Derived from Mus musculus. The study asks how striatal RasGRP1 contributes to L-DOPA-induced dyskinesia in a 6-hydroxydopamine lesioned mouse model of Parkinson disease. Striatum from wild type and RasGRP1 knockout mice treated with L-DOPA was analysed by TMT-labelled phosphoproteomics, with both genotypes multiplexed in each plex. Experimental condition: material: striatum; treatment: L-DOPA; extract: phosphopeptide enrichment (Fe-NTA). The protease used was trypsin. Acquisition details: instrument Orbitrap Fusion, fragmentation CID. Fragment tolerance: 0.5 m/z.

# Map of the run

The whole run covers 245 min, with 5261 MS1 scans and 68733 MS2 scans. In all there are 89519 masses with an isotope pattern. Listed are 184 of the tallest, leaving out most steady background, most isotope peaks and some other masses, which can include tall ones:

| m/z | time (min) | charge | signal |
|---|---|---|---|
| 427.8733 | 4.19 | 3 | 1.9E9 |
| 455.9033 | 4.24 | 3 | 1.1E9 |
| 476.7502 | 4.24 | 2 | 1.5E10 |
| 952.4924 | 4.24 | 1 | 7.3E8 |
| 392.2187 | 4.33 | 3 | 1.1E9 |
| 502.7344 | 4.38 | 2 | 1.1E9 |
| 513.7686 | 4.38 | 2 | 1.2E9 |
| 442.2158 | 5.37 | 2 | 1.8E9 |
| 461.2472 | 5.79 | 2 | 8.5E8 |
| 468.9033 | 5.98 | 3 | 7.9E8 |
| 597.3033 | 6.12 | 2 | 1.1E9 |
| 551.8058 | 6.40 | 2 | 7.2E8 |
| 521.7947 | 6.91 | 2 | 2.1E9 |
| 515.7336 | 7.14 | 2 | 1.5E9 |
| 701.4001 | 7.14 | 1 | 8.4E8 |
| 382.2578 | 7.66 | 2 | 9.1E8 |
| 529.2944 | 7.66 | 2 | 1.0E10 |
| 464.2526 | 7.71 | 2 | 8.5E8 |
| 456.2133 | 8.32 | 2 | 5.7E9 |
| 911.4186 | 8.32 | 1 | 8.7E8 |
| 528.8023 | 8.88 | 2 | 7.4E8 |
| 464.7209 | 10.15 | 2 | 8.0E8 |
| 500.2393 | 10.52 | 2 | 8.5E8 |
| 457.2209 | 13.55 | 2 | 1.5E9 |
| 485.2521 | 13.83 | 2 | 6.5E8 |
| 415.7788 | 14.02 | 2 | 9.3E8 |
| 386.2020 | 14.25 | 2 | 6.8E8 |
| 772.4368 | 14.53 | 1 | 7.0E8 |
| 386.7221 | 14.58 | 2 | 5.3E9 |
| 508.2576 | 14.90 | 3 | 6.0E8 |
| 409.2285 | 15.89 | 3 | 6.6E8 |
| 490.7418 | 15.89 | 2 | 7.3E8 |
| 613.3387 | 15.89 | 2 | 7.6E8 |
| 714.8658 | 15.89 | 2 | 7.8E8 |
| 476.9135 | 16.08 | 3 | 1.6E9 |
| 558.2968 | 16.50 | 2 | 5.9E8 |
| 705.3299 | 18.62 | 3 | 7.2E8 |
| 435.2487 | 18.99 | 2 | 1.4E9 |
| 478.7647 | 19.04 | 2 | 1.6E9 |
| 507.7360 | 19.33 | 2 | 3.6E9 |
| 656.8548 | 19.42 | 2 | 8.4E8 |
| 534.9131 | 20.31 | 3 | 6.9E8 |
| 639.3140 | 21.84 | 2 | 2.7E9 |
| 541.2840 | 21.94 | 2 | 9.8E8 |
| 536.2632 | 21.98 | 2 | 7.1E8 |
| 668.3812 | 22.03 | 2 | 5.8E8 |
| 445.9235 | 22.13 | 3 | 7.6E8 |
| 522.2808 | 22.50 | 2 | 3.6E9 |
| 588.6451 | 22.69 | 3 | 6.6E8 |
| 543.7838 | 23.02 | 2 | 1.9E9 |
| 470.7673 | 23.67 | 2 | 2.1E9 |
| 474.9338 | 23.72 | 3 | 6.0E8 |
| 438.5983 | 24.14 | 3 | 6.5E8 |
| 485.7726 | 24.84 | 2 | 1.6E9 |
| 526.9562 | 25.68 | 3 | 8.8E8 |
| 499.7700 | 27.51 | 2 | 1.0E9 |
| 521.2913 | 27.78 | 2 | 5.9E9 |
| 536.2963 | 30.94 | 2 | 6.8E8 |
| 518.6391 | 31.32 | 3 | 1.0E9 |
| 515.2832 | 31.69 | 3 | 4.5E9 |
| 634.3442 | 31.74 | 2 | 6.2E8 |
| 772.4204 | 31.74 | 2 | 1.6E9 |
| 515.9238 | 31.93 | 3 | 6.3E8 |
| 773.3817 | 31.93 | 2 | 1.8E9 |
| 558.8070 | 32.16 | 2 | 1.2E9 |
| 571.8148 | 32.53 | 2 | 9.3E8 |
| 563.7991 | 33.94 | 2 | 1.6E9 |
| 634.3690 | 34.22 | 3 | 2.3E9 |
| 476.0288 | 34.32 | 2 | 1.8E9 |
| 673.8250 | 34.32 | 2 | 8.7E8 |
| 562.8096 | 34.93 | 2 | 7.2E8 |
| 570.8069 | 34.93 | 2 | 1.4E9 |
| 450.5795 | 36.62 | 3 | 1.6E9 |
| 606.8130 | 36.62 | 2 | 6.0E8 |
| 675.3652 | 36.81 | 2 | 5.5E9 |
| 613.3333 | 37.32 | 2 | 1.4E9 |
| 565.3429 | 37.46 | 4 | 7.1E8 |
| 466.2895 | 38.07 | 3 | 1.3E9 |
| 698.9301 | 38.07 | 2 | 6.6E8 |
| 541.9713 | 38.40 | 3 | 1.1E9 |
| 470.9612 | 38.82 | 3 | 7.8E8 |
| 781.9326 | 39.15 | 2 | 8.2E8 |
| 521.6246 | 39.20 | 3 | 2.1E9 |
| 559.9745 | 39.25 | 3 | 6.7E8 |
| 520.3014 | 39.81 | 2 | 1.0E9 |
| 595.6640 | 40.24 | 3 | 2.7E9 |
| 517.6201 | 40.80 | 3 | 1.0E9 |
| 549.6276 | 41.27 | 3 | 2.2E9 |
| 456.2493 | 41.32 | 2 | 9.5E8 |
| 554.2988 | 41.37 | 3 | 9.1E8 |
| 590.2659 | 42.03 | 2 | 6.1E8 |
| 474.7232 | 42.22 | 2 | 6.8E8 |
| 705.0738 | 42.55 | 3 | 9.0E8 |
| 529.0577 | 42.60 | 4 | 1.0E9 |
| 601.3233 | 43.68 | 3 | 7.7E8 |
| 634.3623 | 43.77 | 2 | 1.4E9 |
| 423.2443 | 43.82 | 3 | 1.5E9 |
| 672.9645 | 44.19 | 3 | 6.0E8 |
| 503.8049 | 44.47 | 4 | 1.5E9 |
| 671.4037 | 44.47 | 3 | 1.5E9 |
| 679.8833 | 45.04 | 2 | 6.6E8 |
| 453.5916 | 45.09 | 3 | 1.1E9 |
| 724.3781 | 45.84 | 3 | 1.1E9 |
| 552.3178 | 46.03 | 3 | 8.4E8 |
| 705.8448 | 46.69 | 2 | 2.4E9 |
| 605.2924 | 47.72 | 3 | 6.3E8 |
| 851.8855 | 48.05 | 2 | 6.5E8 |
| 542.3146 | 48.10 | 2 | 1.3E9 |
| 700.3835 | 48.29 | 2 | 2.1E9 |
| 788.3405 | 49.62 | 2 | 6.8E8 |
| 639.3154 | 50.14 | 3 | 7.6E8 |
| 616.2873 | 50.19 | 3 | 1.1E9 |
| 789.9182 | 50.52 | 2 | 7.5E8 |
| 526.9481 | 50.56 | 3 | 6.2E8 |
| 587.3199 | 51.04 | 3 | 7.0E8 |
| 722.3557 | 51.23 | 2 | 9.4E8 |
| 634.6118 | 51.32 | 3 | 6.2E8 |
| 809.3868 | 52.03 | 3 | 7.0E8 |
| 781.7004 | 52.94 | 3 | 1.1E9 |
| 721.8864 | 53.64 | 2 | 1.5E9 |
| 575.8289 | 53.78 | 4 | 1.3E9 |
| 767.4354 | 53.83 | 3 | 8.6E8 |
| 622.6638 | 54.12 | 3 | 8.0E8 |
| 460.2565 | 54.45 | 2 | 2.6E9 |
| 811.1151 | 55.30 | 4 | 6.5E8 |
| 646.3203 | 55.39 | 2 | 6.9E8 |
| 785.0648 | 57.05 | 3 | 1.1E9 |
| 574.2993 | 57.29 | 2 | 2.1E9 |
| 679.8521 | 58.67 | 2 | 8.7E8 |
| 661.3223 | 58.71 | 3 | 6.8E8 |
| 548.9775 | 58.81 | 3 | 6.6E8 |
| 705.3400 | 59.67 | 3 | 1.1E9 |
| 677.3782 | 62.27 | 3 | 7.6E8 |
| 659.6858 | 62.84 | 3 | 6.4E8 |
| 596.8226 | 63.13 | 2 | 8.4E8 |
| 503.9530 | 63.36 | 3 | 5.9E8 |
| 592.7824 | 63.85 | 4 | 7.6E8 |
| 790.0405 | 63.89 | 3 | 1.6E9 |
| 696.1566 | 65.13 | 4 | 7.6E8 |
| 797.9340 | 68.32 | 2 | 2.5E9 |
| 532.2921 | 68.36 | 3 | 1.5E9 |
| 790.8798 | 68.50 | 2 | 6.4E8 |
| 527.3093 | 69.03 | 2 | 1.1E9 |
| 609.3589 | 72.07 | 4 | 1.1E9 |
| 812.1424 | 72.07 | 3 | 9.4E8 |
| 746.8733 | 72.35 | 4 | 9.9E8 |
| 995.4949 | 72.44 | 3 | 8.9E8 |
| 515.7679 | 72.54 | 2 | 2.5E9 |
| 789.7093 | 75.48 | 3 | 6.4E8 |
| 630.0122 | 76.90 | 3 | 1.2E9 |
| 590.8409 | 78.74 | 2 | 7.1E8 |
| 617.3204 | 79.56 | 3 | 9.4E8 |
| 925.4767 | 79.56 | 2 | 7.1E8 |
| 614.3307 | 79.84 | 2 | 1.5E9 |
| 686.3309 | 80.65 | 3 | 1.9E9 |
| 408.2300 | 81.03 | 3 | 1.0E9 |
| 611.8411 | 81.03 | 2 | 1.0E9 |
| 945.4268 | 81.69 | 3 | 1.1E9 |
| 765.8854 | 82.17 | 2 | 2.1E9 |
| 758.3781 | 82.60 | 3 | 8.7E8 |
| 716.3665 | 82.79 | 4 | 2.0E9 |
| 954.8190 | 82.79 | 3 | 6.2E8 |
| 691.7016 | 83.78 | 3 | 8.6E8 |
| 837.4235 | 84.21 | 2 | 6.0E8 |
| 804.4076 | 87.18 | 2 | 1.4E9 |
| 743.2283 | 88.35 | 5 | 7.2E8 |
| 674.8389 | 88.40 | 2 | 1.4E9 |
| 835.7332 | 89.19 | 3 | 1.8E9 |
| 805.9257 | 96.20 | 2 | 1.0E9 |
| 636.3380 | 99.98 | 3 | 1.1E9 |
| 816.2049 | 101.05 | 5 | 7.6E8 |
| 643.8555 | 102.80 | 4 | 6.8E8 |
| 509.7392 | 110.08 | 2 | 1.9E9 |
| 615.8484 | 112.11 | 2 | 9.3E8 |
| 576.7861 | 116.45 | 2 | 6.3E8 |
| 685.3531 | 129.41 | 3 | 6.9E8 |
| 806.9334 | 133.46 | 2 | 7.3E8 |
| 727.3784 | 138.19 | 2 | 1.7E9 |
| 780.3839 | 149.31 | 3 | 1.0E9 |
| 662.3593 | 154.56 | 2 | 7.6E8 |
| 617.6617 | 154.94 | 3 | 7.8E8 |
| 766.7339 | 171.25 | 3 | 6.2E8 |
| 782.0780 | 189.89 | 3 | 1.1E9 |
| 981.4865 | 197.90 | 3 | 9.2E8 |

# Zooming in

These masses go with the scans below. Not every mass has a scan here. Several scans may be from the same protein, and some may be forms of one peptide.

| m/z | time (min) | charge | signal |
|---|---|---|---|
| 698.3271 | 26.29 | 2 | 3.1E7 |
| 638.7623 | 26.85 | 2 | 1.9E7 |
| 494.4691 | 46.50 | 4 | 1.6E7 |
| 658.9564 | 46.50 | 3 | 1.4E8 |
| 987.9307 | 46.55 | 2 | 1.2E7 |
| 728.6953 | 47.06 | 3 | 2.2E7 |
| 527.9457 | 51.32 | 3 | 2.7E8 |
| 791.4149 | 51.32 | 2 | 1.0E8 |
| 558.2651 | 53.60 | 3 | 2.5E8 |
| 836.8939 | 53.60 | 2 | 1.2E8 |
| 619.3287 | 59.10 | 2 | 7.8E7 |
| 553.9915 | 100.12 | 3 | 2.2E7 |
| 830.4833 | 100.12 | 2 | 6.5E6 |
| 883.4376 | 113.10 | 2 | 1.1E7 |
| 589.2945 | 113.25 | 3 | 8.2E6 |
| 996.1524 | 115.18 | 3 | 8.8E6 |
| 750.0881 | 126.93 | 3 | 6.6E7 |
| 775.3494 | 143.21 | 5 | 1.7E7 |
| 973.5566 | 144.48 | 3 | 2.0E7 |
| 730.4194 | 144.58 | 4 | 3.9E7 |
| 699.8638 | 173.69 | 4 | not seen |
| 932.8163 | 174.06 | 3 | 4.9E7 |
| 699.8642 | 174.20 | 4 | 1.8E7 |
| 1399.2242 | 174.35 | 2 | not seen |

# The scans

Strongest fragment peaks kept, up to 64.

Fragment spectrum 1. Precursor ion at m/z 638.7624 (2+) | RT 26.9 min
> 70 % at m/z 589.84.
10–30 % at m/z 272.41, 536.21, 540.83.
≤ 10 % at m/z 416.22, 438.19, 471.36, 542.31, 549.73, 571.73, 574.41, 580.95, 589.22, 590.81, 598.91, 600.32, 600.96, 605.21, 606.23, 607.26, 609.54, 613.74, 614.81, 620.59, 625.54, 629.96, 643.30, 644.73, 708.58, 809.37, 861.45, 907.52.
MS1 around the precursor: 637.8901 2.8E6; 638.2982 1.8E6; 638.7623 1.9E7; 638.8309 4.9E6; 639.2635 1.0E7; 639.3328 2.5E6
Peptide candidates:
1. [+229.1629]-ADSAS[+79.9663]PS[+79.9663]PR, 98%
Marked peaks: 589.84 [p-H3PO4++]; 536.21 [y4]; 272.41 [y2]; 643.30 [b5-H3PO4]; 438.19 [y4-H3PO4]; 629.96 [p-H2O++]; 907.52 [b7-H3PO4]; 416.22 [b2]; 605.21 [y5-H3PO4]

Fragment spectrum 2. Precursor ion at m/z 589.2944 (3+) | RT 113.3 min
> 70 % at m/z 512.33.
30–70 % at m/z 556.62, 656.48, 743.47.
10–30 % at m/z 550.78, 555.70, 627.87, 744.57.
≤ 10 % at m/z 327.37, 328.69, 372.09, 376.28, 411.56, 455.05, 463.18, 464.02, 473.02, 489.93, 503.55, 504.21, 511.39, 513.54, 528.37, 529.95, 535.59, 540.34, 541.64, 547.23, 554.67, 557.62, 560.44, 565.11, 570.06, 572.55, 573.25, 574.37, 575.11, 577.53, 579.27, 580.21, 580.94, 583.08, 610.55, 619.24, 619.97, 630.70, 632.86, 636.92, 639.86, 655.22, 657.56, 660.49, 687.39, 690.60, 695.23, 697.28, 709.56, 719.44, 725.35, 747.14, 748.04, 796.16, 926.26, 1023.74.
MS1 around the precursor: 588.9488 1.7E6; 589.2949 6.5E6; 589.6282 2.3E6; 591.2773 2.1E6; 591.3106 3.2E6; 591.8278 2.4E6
Peptide candidates:
1. [+229.1629]-VDIVSPGGDNAGS[+79.9663]LR, 99%
Marked peaks: 512.33 [y4]; 743.47 [b5]; 556.62 [p-H3PO4+++]; 656.48 [b4 or b12++]; 555.70 [y11++]; 627.87 [b11++]; 744.57 [b5 M+1]; 1023.74 [y10]; 697.28 [y6]

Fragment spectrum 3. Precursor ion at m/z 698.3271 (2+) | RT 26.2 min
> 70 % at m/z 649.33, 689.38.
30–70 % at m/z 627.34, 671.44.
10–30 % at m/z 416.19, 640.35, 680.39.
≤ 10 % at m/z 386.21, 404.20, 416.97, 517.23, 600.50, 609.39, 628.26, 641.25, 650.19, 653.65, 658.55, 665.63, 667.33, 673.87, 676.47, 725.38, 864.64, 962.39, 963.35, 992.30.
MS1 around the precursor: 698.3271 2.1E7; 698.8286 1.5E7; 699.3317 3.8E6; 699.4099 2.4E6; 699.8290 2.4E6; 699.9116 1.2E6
Peptide candidates:
1. [+229.1629]-SSPGQPSSS[+79.9663]PR, 35%
2. [+229.1629]-SSPGQPSS[+79.9663]SPR, 10%
3. [+229.1629]-SSPGQPS[+79.9663]SSPR, 10%
Marked peaks for the first candidate: 649.33 [p-H3PO4++]; 689.38 [p-H2O++]; 404.20 [b2]

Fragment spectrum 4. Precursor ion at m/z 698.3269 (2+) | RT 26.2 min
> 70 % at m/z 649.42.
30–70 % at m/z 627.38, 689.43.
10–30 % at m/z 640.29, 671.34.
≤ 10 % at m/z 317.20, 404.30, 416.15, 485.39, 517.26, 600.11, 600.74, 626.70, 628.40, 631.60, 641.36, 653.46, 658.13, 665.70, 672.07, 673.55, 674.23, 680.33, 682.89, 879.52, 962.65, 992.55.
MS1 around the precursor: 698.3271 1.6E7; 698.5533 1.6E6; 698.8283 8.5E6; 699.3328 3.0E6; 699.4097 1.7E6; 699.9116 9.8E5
Peptide candidates:
1. [+229.1629]-SSPGQPSSS[+79.9663]PR, 35%
2. [+229.1629]-SSPGQPSS[+79.9663]SPR, 10%
3. [+229.1629]-SSPGQPS[+79.9663]SSPR, 10%
Marked peaks for the first candidate: 649.42 [p-H3PO4++]; 689.43 [p-H2O++]; 404.30 [b2]

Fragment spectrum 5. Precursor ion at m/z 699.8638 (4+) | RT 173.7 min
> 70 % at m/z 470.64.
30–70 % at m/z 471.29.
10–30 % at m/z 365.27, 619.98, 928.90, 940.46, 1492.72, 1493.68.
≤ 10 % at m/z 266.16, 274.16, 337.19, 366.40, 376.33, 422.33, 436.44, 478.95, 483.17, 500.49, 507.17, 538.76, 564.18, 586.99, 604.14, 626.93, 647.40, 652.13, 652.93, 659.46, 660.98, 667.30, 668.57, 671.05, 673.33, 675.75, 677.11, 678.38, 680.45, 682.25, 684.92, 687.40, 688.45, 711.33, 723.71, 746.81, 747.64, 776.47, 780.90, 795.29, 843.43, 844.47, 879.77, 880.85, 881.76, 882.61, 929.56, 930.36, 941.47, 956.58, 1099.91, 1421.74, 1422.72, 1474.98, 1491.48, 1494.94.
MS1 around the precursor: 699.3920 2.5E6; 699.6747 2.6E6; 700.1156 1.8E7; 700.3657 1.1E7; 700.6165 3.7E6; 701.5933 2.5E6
Peptide candidates:
1. [+229.1629]-SVATGPMT[+79.9663]PQAAAPPAVPPVFPEVR, 65%
2. [+229.1629]-SVAT[+79.9663]GPMTPQAAAPPAVPPVFPEVR, 10%
3. [+229.1629]-S[+79.9663]VATGPMTPQAAAPPAVPPVFPEVR, 10%
Marked peaks for the first candidate: 470.64 [y8++]; 1492.72 [b13]; 940.46 [y8]; 928.90 [b17++ or b18-H3PO4++]; 1493.68 [b13 M+1]; 675.75 [p-H3PO4++++]; 879.77 [b16++]; 274.16 [y2]; 711.33 [b12++]; 941.47 [y8 M+1]; 956.58 [b8-H3PO4]; 843.43 [y7]; 647.40 [y5]; 1421.74 [b12]; 500.49 [y4]; 422.33 [y7++]; 688.45 [y13++]; 1422.72 [b12 M+1]

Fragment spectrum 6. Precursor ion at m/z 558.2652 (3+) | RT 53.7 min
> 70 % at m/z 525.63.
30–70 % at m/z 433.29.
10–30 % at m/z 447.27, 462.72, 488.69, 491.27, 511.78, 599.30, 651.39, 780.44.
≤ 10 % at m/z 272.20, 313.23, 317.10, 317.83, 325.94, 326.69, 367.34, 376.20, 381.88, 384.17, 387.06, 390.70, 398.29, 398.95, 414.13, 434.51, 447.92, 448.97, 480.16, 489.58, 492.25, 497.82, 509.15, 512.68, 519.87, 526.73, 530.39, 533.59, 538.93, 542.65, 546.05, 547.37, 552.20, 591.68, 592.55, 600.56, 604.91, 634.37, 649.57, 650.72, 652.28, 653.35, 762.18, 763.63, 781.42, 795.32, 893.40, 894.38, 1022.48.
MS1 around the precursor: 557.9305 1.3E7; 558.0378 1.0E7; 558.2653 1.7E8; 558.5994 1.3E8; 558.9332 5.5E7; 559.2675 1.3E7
Peptide candidates:
1. [+229.1629]-HYS[+79.9663]PVEC[+57.0215]DK[+229.1629], 99%
Marked peaks: 525.63 [p-H3PO4+++]; 511.78 [b6++]; 651.39 [y3]; 780.44 [y4]; 447.27 [b5++]; 488.69 [y6++]; 599.30 [b3-H3PO4]; 462.72 [b6-H3PO4++]; 491.27 [y2]; 600.56 [b8-H3PO4++]; 376.20 [y1]; 893.40 [b5]; 390.70 [y4++]; 591.68 [b7++]; 652.28 [y3 M+1]; 781.42 [y4 M+1]; 542.65 [b7-H3PO4++]; 398.29 [b5-H3PO4++]; 1022.48 [b6]; 367.34 [b1]; 795.32 [b5-H3PO4]; 492.25 [y2 M+1]; 894.38 [b5 M+1]

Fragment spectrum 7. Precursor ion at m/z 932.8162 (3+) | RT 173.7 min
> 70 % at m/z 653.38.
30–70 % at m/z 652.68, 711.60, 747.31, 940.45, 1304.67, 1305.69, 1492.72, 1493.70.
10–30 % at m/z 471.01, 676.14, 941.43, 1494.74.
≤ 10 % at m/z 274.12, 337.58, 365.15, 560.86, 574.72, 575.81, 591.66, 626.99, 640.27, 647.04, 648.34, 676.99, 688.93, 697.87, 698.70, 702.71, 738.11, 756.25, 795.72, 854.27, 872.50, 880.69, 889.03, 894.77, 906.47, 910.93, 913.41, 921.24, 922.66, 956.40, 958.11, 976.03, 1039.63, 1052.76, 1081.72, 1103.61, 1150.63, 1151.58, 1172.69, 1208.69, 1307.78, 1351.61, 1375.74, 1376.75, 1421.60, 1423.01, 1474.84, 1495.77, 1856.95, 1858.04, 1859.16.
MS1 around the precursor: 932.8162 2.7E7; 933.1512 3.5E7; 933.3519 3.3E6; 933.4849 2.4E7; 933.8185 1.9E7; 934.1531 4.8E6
Peptide candidates:
1. [+229.1629]-SVATGPMT[+79.9663]PQAAAPPAVPPVFPEVR, 80%
Marked peaks: 652.68 [y12++]; 1492.72 [b13]; 1493.70 [b13 M+1]; 1304.67 [y12]; 711.60 [b12++]; 1305.69 [y12 M+1]; 747.31 [b13++]; 940.45 [y8]; 676.14 [b11++]; 471.01 [y8++]; 697.87 [b13-H3PO4++]; 956.40 [b8-H3PO4]; 1858.04 [b17 M+1]; 1421.60 [b12]; 1039.63 [y9]; 1856.95 [b17]; 1375.74 [y13]; 913.41 [y18-H3PO4++]; 274.12 [y2]

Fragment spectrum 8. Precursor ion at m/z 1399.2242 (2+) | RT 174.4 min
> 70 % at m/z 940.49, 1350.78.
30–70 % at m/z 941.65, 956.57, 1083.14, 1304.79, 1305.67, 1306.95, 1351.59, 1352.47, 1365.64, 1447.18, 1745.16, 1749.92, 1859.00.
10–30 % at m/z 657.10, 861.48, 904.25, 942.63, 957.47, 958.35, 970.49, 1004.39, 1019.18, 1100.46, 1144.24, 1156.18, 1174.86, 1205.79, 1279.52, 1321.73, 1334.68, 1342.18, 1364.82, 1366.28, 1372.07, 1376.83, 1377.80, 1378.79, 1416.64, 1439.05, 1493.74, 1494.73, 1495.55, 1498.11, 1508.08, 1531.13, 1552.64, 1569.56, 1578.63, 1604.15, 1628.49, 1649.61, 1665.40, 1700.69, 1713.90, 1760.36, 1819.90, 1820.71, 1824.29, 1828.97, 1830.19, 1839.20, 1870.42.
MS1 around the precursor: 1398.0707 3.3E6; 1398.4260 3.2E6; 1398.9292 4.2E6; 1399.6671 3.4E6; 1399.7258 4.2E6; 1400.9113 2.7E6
Peptide candidates:
1. [+229.1629]-SVATGPMT[+79.9663]PQAAAPPAVPPVFPEVR picked at isotope +1, 20%
2. [+229.1629]-SVAT[+79.9663]GPMTPQAAAPPAVPPVFPEVR picked at isotope +1, 10%
3. [+229.1629]-S[+79.9663]VATGPMTPQAAAPPAVPPVFPEVR picked at isotope +1, 10%
Marked peaks for the first candidate: 1350.78 [b11]; 940.49 [y8]; 1351.59 [b11 M+1]; 1304.79 [y12]; 1305.67 [y12 M+1]; 941.65 [y8 M+1]; 1447.18 [y14]; 956.57 [b8-H3PO4]; 1279.52 [b10]

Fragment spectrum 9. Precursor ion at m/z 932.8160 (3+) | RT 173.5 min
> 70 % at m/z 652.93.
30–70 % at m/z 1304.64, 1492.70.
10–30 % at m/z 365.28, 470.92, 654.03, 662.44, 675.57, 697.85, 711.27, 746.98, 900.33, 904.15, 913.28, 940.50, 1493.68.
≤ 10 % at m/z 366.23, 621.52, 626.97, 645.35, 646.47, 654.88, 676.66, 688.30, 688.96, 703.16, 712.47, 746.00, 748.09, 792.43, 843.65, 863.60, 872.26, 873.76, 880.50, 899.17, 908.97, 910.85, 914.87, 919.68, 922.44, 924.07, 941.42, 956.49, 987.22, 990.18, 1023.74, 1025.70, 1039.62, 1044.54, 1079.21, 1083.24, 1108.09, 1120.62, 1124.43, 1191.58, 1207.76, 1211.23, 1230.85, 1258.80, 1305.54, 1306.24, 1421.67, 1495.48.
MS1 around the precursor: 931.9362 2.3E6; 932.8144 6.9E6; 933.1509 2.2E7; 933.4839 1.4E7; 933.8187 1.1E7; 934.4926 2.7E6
Peptide candidates:
1. [+229.1629]-SVATGPMT[+79.9663]PQAAAPPAVPPVFPEVR, 90%
Marked peaks: 652.93 [y12++]; 1492.70 [b13]; 1304.64 [y12]; 940.50 [y8]; 711.27 [b12++]; 1493.68 [b13 M+1]; 746.98 [b13++]; 900.33 [p-H3PO4+++]; 470.92 [y8++]; 662.44 [b12-H3PO4++]; 697.85 [b13-H3PO4++]; 1305.54 [y12 M+1]; 1421.67 [b12]; 688.30 [y13++]; 941.42 [y8 M+1]; 956.49 [b8-H3PO4]; 1207.76 [y11]; 1039.62 [y9]; 872.26 [y17++]; 922.44 [y8-H2O]; 645.35 [b5]

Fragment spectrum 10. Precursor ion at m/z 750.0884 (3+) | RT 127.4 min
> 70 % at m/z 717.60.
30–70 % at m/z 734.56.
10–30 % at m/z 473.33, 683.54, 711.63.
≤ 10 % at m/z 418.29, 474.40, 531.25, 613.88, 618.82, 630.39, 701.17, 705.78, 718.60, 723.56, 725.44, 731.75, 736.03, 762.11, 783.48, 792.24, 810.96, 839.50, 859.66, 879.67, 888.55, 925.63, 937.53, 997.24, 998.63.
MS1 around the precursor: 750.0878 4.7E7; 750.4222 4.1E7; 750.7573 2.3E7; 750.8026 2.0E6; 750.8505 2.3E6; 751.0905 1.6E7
Peptide candidates:
1. [+229.1629]-TSLPPISPGRYS[+79.9663]PIPK[+229.1629], 95%
Marked peaks: 717.60 [p-H3PO4+++]; 734.56 [b12-H3PO4++]; 683.54 [y4]; 473.33 [y2]; 810.96 [y12++]; 859.66 [y13++]; 618.82 [b10++]; 418.29 [b2]; 474.40 [y2 M+1]

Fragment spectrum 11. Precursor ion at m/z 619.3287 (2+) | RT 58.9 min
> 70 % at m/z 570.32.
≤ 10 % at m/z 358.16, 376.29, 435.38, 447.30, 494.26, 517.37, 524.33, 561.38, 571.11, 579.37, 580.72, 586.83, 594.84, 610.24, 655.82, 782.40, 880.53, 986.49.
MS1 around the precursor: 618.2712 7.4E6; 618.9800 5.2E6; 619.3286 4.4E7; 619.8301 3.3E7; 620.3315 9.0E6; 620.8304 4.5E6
Peptide candidates:
1. [+229.1629]-QPS[+79.9663]VTLQR, 80%
2. [+229.1629]-QPSVT[+79.9663]LQR, 5%
Marked peaks for the first candidate: 570.32 [p-H3PO4++]; 358.16 [b1]; 610.24 [p-H2O++]; 880.53 [y7]; 782.40 [y7-H3PO4]; 524.33 [b3-H3PO4]

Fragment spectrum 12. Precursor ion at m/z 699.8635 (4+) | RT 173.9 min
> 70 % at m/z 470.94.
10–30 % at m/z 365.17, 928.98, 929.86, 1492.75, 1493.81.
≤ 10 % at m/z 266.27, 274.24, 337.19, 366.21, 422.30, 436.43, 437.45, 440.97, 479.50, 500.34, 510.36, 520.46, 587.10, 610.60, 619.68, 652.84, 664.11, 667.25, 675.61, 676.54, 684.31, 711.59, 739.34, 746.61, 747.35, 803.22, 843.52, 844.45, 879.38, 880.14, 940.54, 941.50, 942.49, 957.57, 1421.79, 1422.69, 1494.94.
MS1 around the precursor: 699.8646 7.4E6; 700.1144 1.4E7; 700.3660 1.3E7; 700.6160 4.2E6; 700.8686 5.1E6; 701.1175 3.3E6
Same neutral mass as scan 9, in a different charge state and at about the same time. Shared peaks include that scan's b12, b12++, b13, b13++, y8, y8++ and y12++.
Peptide candidates:
1. [+229.1629]-SVATGPMT[+79.9663]PQAAAPPAVPPVFPEVR, 80%
2. [+229.1629]-SVAT[+79.9663]GPMTPQAAAPPAVPPVFPEVR, 5%
Marked peaks for the first candidate: 470.94 [y8++]; 1492.75 [b13]; 1493.81 [b13 M+1]; 928.98 [b17++ or b18-H3PO4++]; 940.54 [y8]; 941.50 [y8 M+1]; 652.84 [y12++]; 843.52 [y7]; 747.35 [b13++]; 520.46 [y9++]; 422.30 [y7++]; 274.24 [y2]; 711.59 [b12++]; 1421.79 [b12]; 500.34 [y4]

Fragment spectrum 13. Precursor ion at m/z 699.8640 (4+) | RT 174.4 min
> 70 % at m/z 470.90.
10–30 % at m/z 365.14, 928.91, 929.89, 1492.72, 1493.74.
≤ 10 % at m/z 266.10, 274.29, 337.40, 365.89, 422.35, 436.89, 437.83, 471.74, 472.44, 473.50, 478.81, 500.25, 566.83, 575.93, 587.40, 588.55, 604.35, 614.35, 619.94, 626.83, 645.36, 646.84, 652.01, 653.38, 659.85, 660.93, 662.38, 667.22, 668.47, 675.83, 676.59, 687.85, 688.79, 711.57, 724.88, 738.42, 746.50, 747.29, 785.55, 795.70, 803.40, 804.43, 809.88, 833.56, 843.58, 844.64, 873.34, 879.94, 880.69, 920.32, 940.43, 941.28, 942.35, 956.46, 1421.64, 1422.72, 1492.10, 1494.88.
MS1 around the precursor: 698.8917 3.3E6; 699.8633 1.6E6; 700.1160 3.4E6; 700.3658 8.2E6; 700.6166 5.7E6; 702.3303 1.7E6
Same neutral mass as scan 9, in a different charge state. The peaks in common include scan 9's b13, b13++, y8 and y8++.
Peptide candidates:
1. [+229.1629]-SVATGPMT[+79.9663]PQAAAPPAVPPVFPEVR, 98%
Marked peaks: 470.90 [y8++]; 1493.74 [b13 M+1]; 1492.72 [b13]; 928.91 [b17++ or b18-H3PO4++]; 940.43 [y8]; 843.58 [y7]; 941.28 [y8 M+1]; 747.29 [b13++]; 274.29 [y2]; 844.64 [y7 M+1]; 662.38 [b12-H3PO4++]

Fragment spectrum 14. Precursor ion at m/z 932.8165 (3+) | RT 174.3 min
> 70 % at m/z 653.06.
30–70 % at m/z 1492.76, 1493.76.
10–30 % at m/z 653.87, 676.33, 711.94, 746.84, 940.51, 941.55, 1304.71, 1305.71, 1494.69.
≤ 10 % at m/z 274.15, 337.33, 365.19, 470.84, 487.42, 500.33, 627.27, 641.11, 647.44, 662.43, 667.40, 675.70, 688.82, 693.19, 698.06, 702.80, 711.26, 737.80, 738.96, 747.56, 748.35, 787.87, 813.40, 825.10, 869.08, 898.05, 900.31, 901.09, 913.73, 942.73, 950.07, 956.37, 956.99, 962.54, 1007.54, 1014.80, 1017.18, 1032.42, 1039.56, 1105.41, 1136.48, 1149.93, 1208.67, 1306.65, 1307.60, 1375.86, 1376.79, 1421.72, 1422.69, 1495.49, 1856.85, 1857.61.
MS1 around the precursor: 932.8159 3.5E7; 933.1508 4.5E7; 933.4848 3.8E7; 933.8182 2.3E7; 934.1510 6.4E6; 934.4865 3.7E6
Same neutral mass as scan 13, at another charge and at about the same time. Recurring here: scan 13's b13, y8 and y8++.
Peptide candidates:
1. [+229.1629]-SVATGPMT[+79.9663]PQAAAPPAVPPVFPEVR, 90%
2. [+229.1629]-SVAT[+79.9663]GPMTPQAAAPPAVPPVFPEVR, 5%
Marked peaks for the first candidate: 653.06 [y12++]; 1492.76 [b13]; 1493.76 [b13 M+1]; 1305.71 [y12 M+1]; 940.51 [y8]; 1304.71 [y12]; 746.84 [b13++ or b14-H3PO4++]; 941.55 [y8 M+1]; 675.70 [b11++]; 698.06 [b13-H3PO4++]; 470.84 [y8++]; 900.31 [p-H3PO4+++]; 662.43 [b12-H3PO4++]; 711.26 [b12++]; 737.80 [b13-H2O++]; 688.82 [y13++]; 1375.86 [y13]; 913.73 [y18-H3PO4++]; 647.44 [y5]; 1376.79 [y13 M+1]; 962.54 [y18++]; 1421.72 [b12]; 956.37 [b8-H3PO4]; 487.42 [b3]; 500.33 [y4]; 1039.56 [y9]

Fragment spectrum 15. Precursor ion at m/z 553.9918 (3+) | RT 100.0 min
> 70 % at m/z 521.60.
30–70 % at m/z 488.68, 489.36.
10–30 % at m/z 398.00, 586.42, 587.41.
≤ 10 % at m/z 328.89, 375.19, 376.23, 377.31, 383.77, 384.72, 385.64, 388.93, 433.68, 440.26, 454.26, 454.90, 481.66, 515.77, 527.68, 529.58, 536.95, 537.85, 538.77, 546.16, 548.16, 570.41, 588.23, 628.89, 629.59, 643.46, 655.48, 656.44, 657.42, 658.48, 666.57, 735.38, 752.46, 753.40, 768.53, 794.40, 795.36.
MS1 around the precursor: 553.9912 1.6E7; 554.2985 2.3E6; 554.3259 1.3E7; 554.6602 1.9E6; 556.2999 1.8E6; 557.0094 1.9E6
Peptide candidates:
1. [+229.1629]-VLQSHIS[+79.9663]PLK[+229.1629], 99%
Marked peaks: 521.60 [p-H3PO4+++]; 489.36 [y2]; 488.68 [b7-H3PO4++]; 586.42 [y3 or b8++]; 398.00 [b5++]; 454.26 [b6++]; 376.23 [y1]; 548.16 [p-H2O+++]; 655.48 [y4-H3PO4]; 794.40 [b5]; 735.38 [y4-H2O]; 656.44 [y4-H3PO4 M+1]

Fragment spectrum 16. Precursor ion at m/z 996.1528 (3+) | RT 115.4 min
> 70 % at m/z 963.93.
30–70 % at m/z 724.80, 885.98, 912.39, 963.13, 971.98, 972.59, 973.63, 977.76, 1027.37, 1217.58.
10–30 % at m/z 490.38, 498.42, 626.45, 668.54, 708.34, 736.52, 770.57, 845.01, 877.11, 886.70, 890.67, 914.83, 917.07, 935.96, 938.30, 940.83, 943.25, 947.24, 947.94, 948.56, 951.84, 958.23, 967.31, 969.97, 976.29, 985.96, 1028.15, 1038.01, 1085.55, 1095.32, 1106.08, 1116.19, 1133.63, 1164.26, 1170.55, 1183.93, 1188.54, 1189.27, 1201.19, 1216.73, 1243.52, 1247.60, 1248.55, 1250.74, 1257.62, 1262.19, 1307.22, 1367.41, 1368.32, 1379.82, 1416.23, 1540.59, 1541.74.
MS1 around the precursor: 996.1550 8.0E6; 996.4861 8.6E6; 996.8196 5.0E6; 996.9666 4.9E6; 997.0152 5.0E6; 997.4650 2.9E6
Peptide candidates:
1. [+229.1629]-HMLGEDDYTRPPEPVYS[+79.9663]TVNK[+229.1629], 50%
2. [+229.1629]-HMLGEDDYTRPPEPVY[+79.9663]STVNK[+229.1629], 30%
3. [+229.1629]-HMLGEDDYTRPPEPVYST[+79.9663]VNK[+229.1629], 15%
Marked peaks for the first candidate: 963.93 [p-H3PO4+++]; 885.98 [b13++]; 1027.37 [b7]; 724.80 [b10++]; 912.39 [b6]; 1216.73 [y8]; 490.38 [y2]; 770.57 [y11++]; 877.11 [b13-H2O++]; 1247.60 [y9-H3PO4]; 498.42 [b2]; 1038.01 [y15++]; 1248.55 [y9-H3PO4 M+1]; 1188.54 [y18++]; 668.54 [b4]

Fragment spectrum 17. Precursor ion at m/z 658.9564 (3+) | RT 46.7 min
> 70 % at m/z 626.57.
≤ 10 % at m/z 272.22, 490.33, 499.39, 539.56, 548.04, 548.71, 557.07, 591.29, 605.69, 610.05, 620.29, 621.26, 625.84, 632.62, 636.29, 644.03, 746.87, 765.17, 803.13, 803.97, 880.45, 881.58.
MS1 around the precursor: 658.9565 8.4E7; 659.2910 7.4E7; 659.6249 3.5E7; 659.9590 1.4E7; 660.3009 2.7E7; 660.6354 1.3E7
Peptide candidates:
1. [+229.1629]-YQDEDGPHDHS[+79.9663]LPR, 90%
Marked peaks: 626.57 [p-H3PO4+++]; 499.39 [y9-H3PO4++]; 880.45 [b5]; 644.03 [b9++]; 548.71 [y9++]; 636.29 [b3]; 746.87 [b11-H3PO4++]; 557.07 [y10-H3PO4++]; 591.29 [y5-H3PO4]; 881.58 [b5 M+1]

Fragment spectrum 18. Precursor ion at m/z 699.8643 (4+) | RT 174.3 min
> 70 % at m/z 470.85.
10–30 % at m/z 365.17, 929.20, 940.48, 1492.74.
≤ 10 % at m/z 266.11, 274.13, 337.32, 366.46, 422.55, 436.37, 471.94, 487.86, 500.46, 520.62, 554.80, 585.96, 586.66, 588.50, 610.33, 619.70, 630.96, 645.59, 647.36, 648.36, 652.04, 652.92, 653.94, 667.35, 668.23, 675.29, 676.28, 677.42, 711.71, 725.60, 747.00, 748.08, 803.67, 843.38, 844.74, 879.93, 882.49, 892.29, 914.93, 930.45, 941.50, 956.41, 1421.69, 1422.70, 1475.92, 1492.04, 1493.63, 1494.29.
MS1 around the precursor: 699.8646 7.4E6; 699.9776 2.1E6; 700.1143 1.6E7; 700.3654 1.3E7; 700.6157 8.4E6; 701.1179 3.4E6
The same neutral mass as scan 14, in a different charge state and at about the same time. Shared peaks include that scan's b12, b13, y5, y8, y8++ and y12++.
Peptide candidates:
1. [+229.1629]-SVATGPMT[+79.9663]PQAAAPPAVPPVFPEVR, 85%
2. [+229.1629]-S[+79.9663]VATGPMTPQAAAPPAVPPVFPEVR, 5%
Marked peaks for the first candidate: 470.85 [y8++]; 1492.74 [b13]; 929.20 [b17++]; 940.48 [y8]; 1493.63 [b13 M+1]; 747.00 [b13++]; 941.50 [y8 M+1]; 843.38 [y7]; 652.92 [y12++]; 422.55 [y7++]; 274.13 [y2]; 647.36 [y5]; 1421.69 [b12]; 1422.70 [b12 M+1]

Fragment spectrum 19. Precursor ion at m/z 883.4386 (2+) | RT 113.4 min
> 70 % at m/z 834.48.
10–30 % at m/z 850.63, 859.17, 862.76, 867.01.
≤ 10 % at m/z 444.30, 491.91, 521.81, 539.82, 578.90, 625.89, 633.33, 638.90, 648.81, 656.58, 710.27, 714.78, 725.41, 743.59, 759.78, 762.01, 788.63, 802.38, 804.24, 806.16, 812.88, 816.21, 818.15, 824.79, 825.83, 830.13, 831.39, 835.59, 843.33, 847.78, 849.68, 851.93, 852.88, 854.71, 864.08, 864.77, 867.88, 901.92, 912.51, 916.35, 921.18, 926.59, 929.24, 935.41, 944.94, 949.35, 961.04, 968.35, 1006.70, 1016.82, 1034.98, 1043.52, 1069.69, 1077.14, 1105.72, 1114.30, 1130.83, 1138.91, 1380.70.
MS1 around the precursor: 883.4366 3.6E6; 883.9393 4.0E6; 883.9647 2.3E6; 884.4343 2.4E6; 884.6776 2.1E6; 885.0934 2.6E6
Peptide candidates:
1. [+229.1629]-VDIVSPGGDNAGS[+79.9663]LR, 90%
2. [+229.1629]-VDIVS[+79.9663]PGGDNAGSLR, 5%
Marked peaks for the first candidate: 834.48 [p-H3PO4++]; 1380.70 [b13-H3PO4]; 444.30 [b2]; 656.58 [b4]; 743.59 [b5]; 1069.69 [b9]; 725.41 [b5-H2O]

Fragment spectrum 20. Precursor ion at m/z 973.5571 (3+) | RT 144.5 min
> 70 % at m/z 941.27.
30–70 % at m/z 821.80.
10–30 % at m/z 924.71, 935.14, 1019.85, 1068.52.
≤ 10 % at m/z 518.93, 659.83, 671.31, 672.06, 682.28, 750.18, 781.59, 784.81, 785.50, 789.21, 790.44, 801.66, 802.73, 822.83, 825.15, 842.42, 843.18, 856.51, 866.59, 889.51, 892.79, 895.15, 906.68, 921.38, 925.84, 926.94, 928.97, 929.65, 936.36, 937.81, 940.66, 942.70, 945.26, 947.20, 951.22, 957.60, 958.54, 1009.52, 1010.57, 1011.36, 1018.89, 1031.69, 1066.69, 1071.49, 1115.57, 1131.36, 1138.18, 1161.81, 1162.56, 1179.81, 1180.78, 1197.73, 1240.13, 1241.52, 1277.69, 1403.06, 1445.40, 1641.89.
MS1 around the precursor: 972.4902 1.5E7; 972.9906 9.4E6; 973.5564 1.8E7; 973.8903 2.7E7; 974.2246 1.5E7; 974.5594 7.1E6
Peptide candidates:
1. [+229.1629]-VITQIPGATS[+79.9663]PGK[+229.1629]VETPSLQK[+229.1629], 85%
2. [+229.1629]-VITQIPGAT[+79.9663]SPGK[+229.1629]VETPSLQK[+229.1629], 5%
Marked peaks for the first candidate: 941.27 [p-H3PO4+++]; 821.80 [y11++]; 1068.52 [y16++]; 1019.85 [y15++]; 784.81 [b5]; 895.15 [b13++]; 1031.69 [y7]; 1277.69 [b10]; 801.66 [y5]; 906.68 [y13-H3PO4++]; 671.31 [b4]; 1641.89 [y11]

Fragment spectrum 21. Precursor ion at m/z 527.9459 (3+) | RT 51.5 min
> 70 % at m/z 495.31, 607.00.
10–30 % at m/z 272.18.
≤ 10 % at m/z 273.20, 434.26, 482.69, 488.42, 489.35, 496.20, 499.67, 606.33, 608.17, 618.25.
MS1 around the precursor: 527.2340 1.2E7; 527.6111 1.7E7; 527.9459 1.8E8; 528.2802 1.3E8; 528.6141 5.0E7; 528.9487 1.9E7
Peptide candidates:
1. [+229.1629]-LC[+57.0215]DK[+229.1629]PAS[+79.9663]PR, 90%
Marked peaks: 495.31 [p-H3PO4+++]; 607.00 [b7-H3PO4++ or y5]; 272.18 [y2]; 618.25 [b3]; 482.69 [y6++]

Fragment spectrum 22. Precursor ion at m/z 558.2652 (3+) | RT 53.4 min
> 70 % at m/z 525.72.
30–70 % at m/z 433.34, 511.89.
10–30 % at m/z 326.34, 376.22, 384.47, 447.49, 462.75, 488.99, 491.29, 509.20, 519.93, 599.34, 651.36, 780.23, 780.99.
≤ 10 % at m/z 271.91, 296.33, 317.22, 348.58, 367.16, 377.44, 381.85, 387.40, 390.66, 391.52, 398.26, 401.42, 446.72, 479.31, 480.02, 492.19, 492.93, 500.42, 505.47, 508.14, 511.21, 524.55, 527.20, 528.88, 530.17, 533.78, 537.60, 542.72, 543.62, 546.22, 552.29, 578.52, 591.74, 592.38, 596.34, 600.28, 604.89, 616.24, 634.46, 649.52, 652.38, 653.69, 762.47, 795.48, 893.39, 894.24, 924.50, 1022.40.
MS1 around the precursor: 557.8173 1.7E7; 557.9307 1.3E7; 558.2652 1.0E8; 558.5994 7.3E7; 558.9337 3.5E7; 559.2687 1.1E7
The same precursor as scan 6 and at about the same time. Recurring here: that scan's b6++, b7++, y1, y2, y3, y4, y4++ and y6++.
Peptide candidates:
1. [+229.1629]-HYS[+79.9663]PVEC[+57.0215]DK[+229.1629], 99%
Marked peaks: 525.72 [p-H3PO4+++]; 511.89 [b6++]; 651.36 [y3]; 447.49 [b5++]; 488.99 [y6++]; 491.29 [y2]; 599.34 [b3-H3PO4]; 780.23 [y4]; 376.22 [y1]; 462.75 [b6-H3PO4++]; 326.34 [y3++]; 552.29 [p-H2O+++]; 652.38 [y3 M+1]; 542.72 [b7-H3PO4++]; 893.39 [b5]; 653.69 [y8++]; 591.74 [b7++]; 348.58 [b4-H3PO4++]; 530.17 [b2]; 367.16 [b1]; 390.66 [y4++]; 604.89 [y8-H3PO4++]; 795.48 [b5-H3PO4]; 398.26 [b5-H3PO4++]; 924.50 [b6-H3PO4]; 1022.40 [b6]; 894.24 [b5 M+1]; 492.19 [y2 M+1]

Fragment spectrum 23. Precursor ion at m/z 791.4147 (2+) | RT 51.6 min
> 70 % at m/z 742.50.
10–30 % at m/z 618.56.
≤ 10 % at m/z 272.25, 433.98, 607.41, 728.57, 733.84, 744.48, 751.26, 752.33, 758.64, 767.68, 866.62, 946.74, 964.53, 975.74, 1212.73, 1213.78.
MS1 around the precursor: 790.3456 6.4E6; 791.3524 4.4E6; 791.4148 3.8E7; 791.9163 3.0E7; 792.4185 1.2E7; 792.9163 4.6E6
Peptide candidates:
1. [+229.1629]-LC[+57.0215]DK[+229.1629]PAS[+79.9663]PR, 90%
Marked peaks: 742.50 [p-H3PO4++]; 618.56 [b3]; 964.53 [y6]; 1212.73 [b7-H3PO4]; 272.25 [y2]; 866.62 [y6-H3PO4]; 975.74 [b4]; 607.41 [y5]; 1213.78 [b7-H3PO4 M+1]

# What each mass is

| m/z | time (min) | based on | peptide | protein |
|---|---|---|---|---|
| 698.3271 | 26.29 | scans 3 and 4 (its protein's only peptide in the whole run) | [+229.1629]-SSPGQPSSS[+79.9663]PR (only a guess) | Zfp469, if the peptide is right (rests on one peptide) |
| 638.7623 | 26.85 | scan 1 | [+229.1629]-ADSAS[+79.9663]PS[+79.9663]PR | Gprin1 |
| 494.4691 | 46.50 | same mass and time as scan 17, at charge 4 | [+229.1629]-YQDEDGPHDHS[+79.9663]LPR | Dlg2 |
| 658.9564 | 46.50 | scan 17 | [+229.1629]-YQDEDGPHDHS[+79.9663]LPR | Dlg2 |
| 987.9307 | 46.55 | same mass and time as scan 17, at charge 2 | [+229.1629]-YQDEDGPHDHS[+79.9663]LPR | Dlg2 |
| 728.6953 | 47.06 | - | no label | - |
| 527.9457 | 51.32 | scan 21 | [+229.1629]-LC[+57.0215]DK[+229.1629]PAS[+79.9663]PR | Dlg2 |
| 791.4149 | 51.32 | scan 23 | [+229.1629]-LC[+57.0215]DK[+229.1629]PAS[+79.9663]PR | Dlg2 |
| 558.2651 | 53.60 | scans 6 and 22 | [+229.1629]-HYS[+79.9663]PVEC[+57.0215]DK[+229.1629] | Dlg2 |
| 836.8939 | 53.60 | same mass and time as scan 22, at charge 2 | [+229.1629]-HYS[+79.9663]PVEC[+57.0215]DK[+229.1629] | Dlg2 |
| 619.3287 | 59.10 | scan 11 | [+229.1629]-QPS[+79.9663]VTLQR (site uncertain) | Dlg2 |
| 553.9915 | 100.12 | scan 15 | [+229.1629]-VLQSHIS[+79.9663]PLK[+229.1629] | Dlg2 |
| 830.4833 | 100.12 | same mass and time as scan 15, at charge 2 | [+229.1629]-VLQSHIS[+79.9663]PLK[+229.1629] | Dlg2 |
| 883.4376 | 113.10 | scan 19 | [+229.1629]-VDIVSPGGDNAGS[+79.9663]LR (site uncertain) | Gprin1 |
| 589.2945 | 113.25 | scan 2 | [+229.1629]-VDIVSPGGDNAGS[+79.9663]LR | Gprin1 |
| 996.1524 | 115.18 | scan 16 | [+229.1629]-HMLGEDDYTRPPEPVYS[+79.9663]TVNK[+229.1629] (site uncertain) | Dlg2 |
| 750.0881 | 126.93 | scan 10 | [+229.1629]-TSLPPISPGRYS[+79.9663]PIPK[+229.1629] | Dlg2 |
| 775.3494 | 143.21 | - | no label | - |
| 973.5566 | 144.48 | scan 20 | [+229.1629]-VITQIPGATS[+79.9663]PGK[+229.1629]VETPSLQK[+229.1629] (site uncertain) | Gprin1 |
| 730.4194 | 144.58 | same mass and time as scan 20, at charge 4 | [+229.1629]-VITQIPGATS[+79.9663]PGK[+229.1629]VETPSLQK[+229.1629] (site uncertain) | Gprin1 |
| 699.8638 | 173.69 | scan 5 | [+229.1629]-SVATGPMT[+79.9663]PQAAAPPAVPPVFPEVR (site uncertain) | Gprin1 |
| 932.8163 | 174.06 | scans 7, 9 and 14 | [+229.1629]-SVATGPMT[+79.9663]PQAAAPPAVPPVFPEVR (site uncertain) | Gprin1 |
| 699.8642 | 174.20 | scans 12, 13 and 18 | [+229.1629]-SVATGPMT[+79.9663]PQAAAPPAVPPVFPEVR | Gprin1 |
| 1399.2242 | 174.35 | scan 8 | [+229.1629]-SVATGPMT[+79.9663]PQAAAPPAVPPVFPEVR picked at isotope +1 (only a guess) | Gprin1, if the peptide is right |

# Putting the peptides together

- Scans 1, 2, 5, 9, 12, 13, 14, 18, 19 and 20: 4 peptides of G protein-regulated inducer of neurite outgrowth 1 (Gprin1, Q3UNH4). These scans cover residues 178-192, 567-587, 616-624 and 788-812 of its 932 residues. Scans 7 and 8 may belong here too.
- Scans 6, 10, 11, 15, 16, 17, 21, 22 and 23: 7 peptides of Disks large homolog 2 (Dlg2, Q91XM9). These scans cover residues 18-31, 59-68, 317-371 and 404-411 of its 852 residues.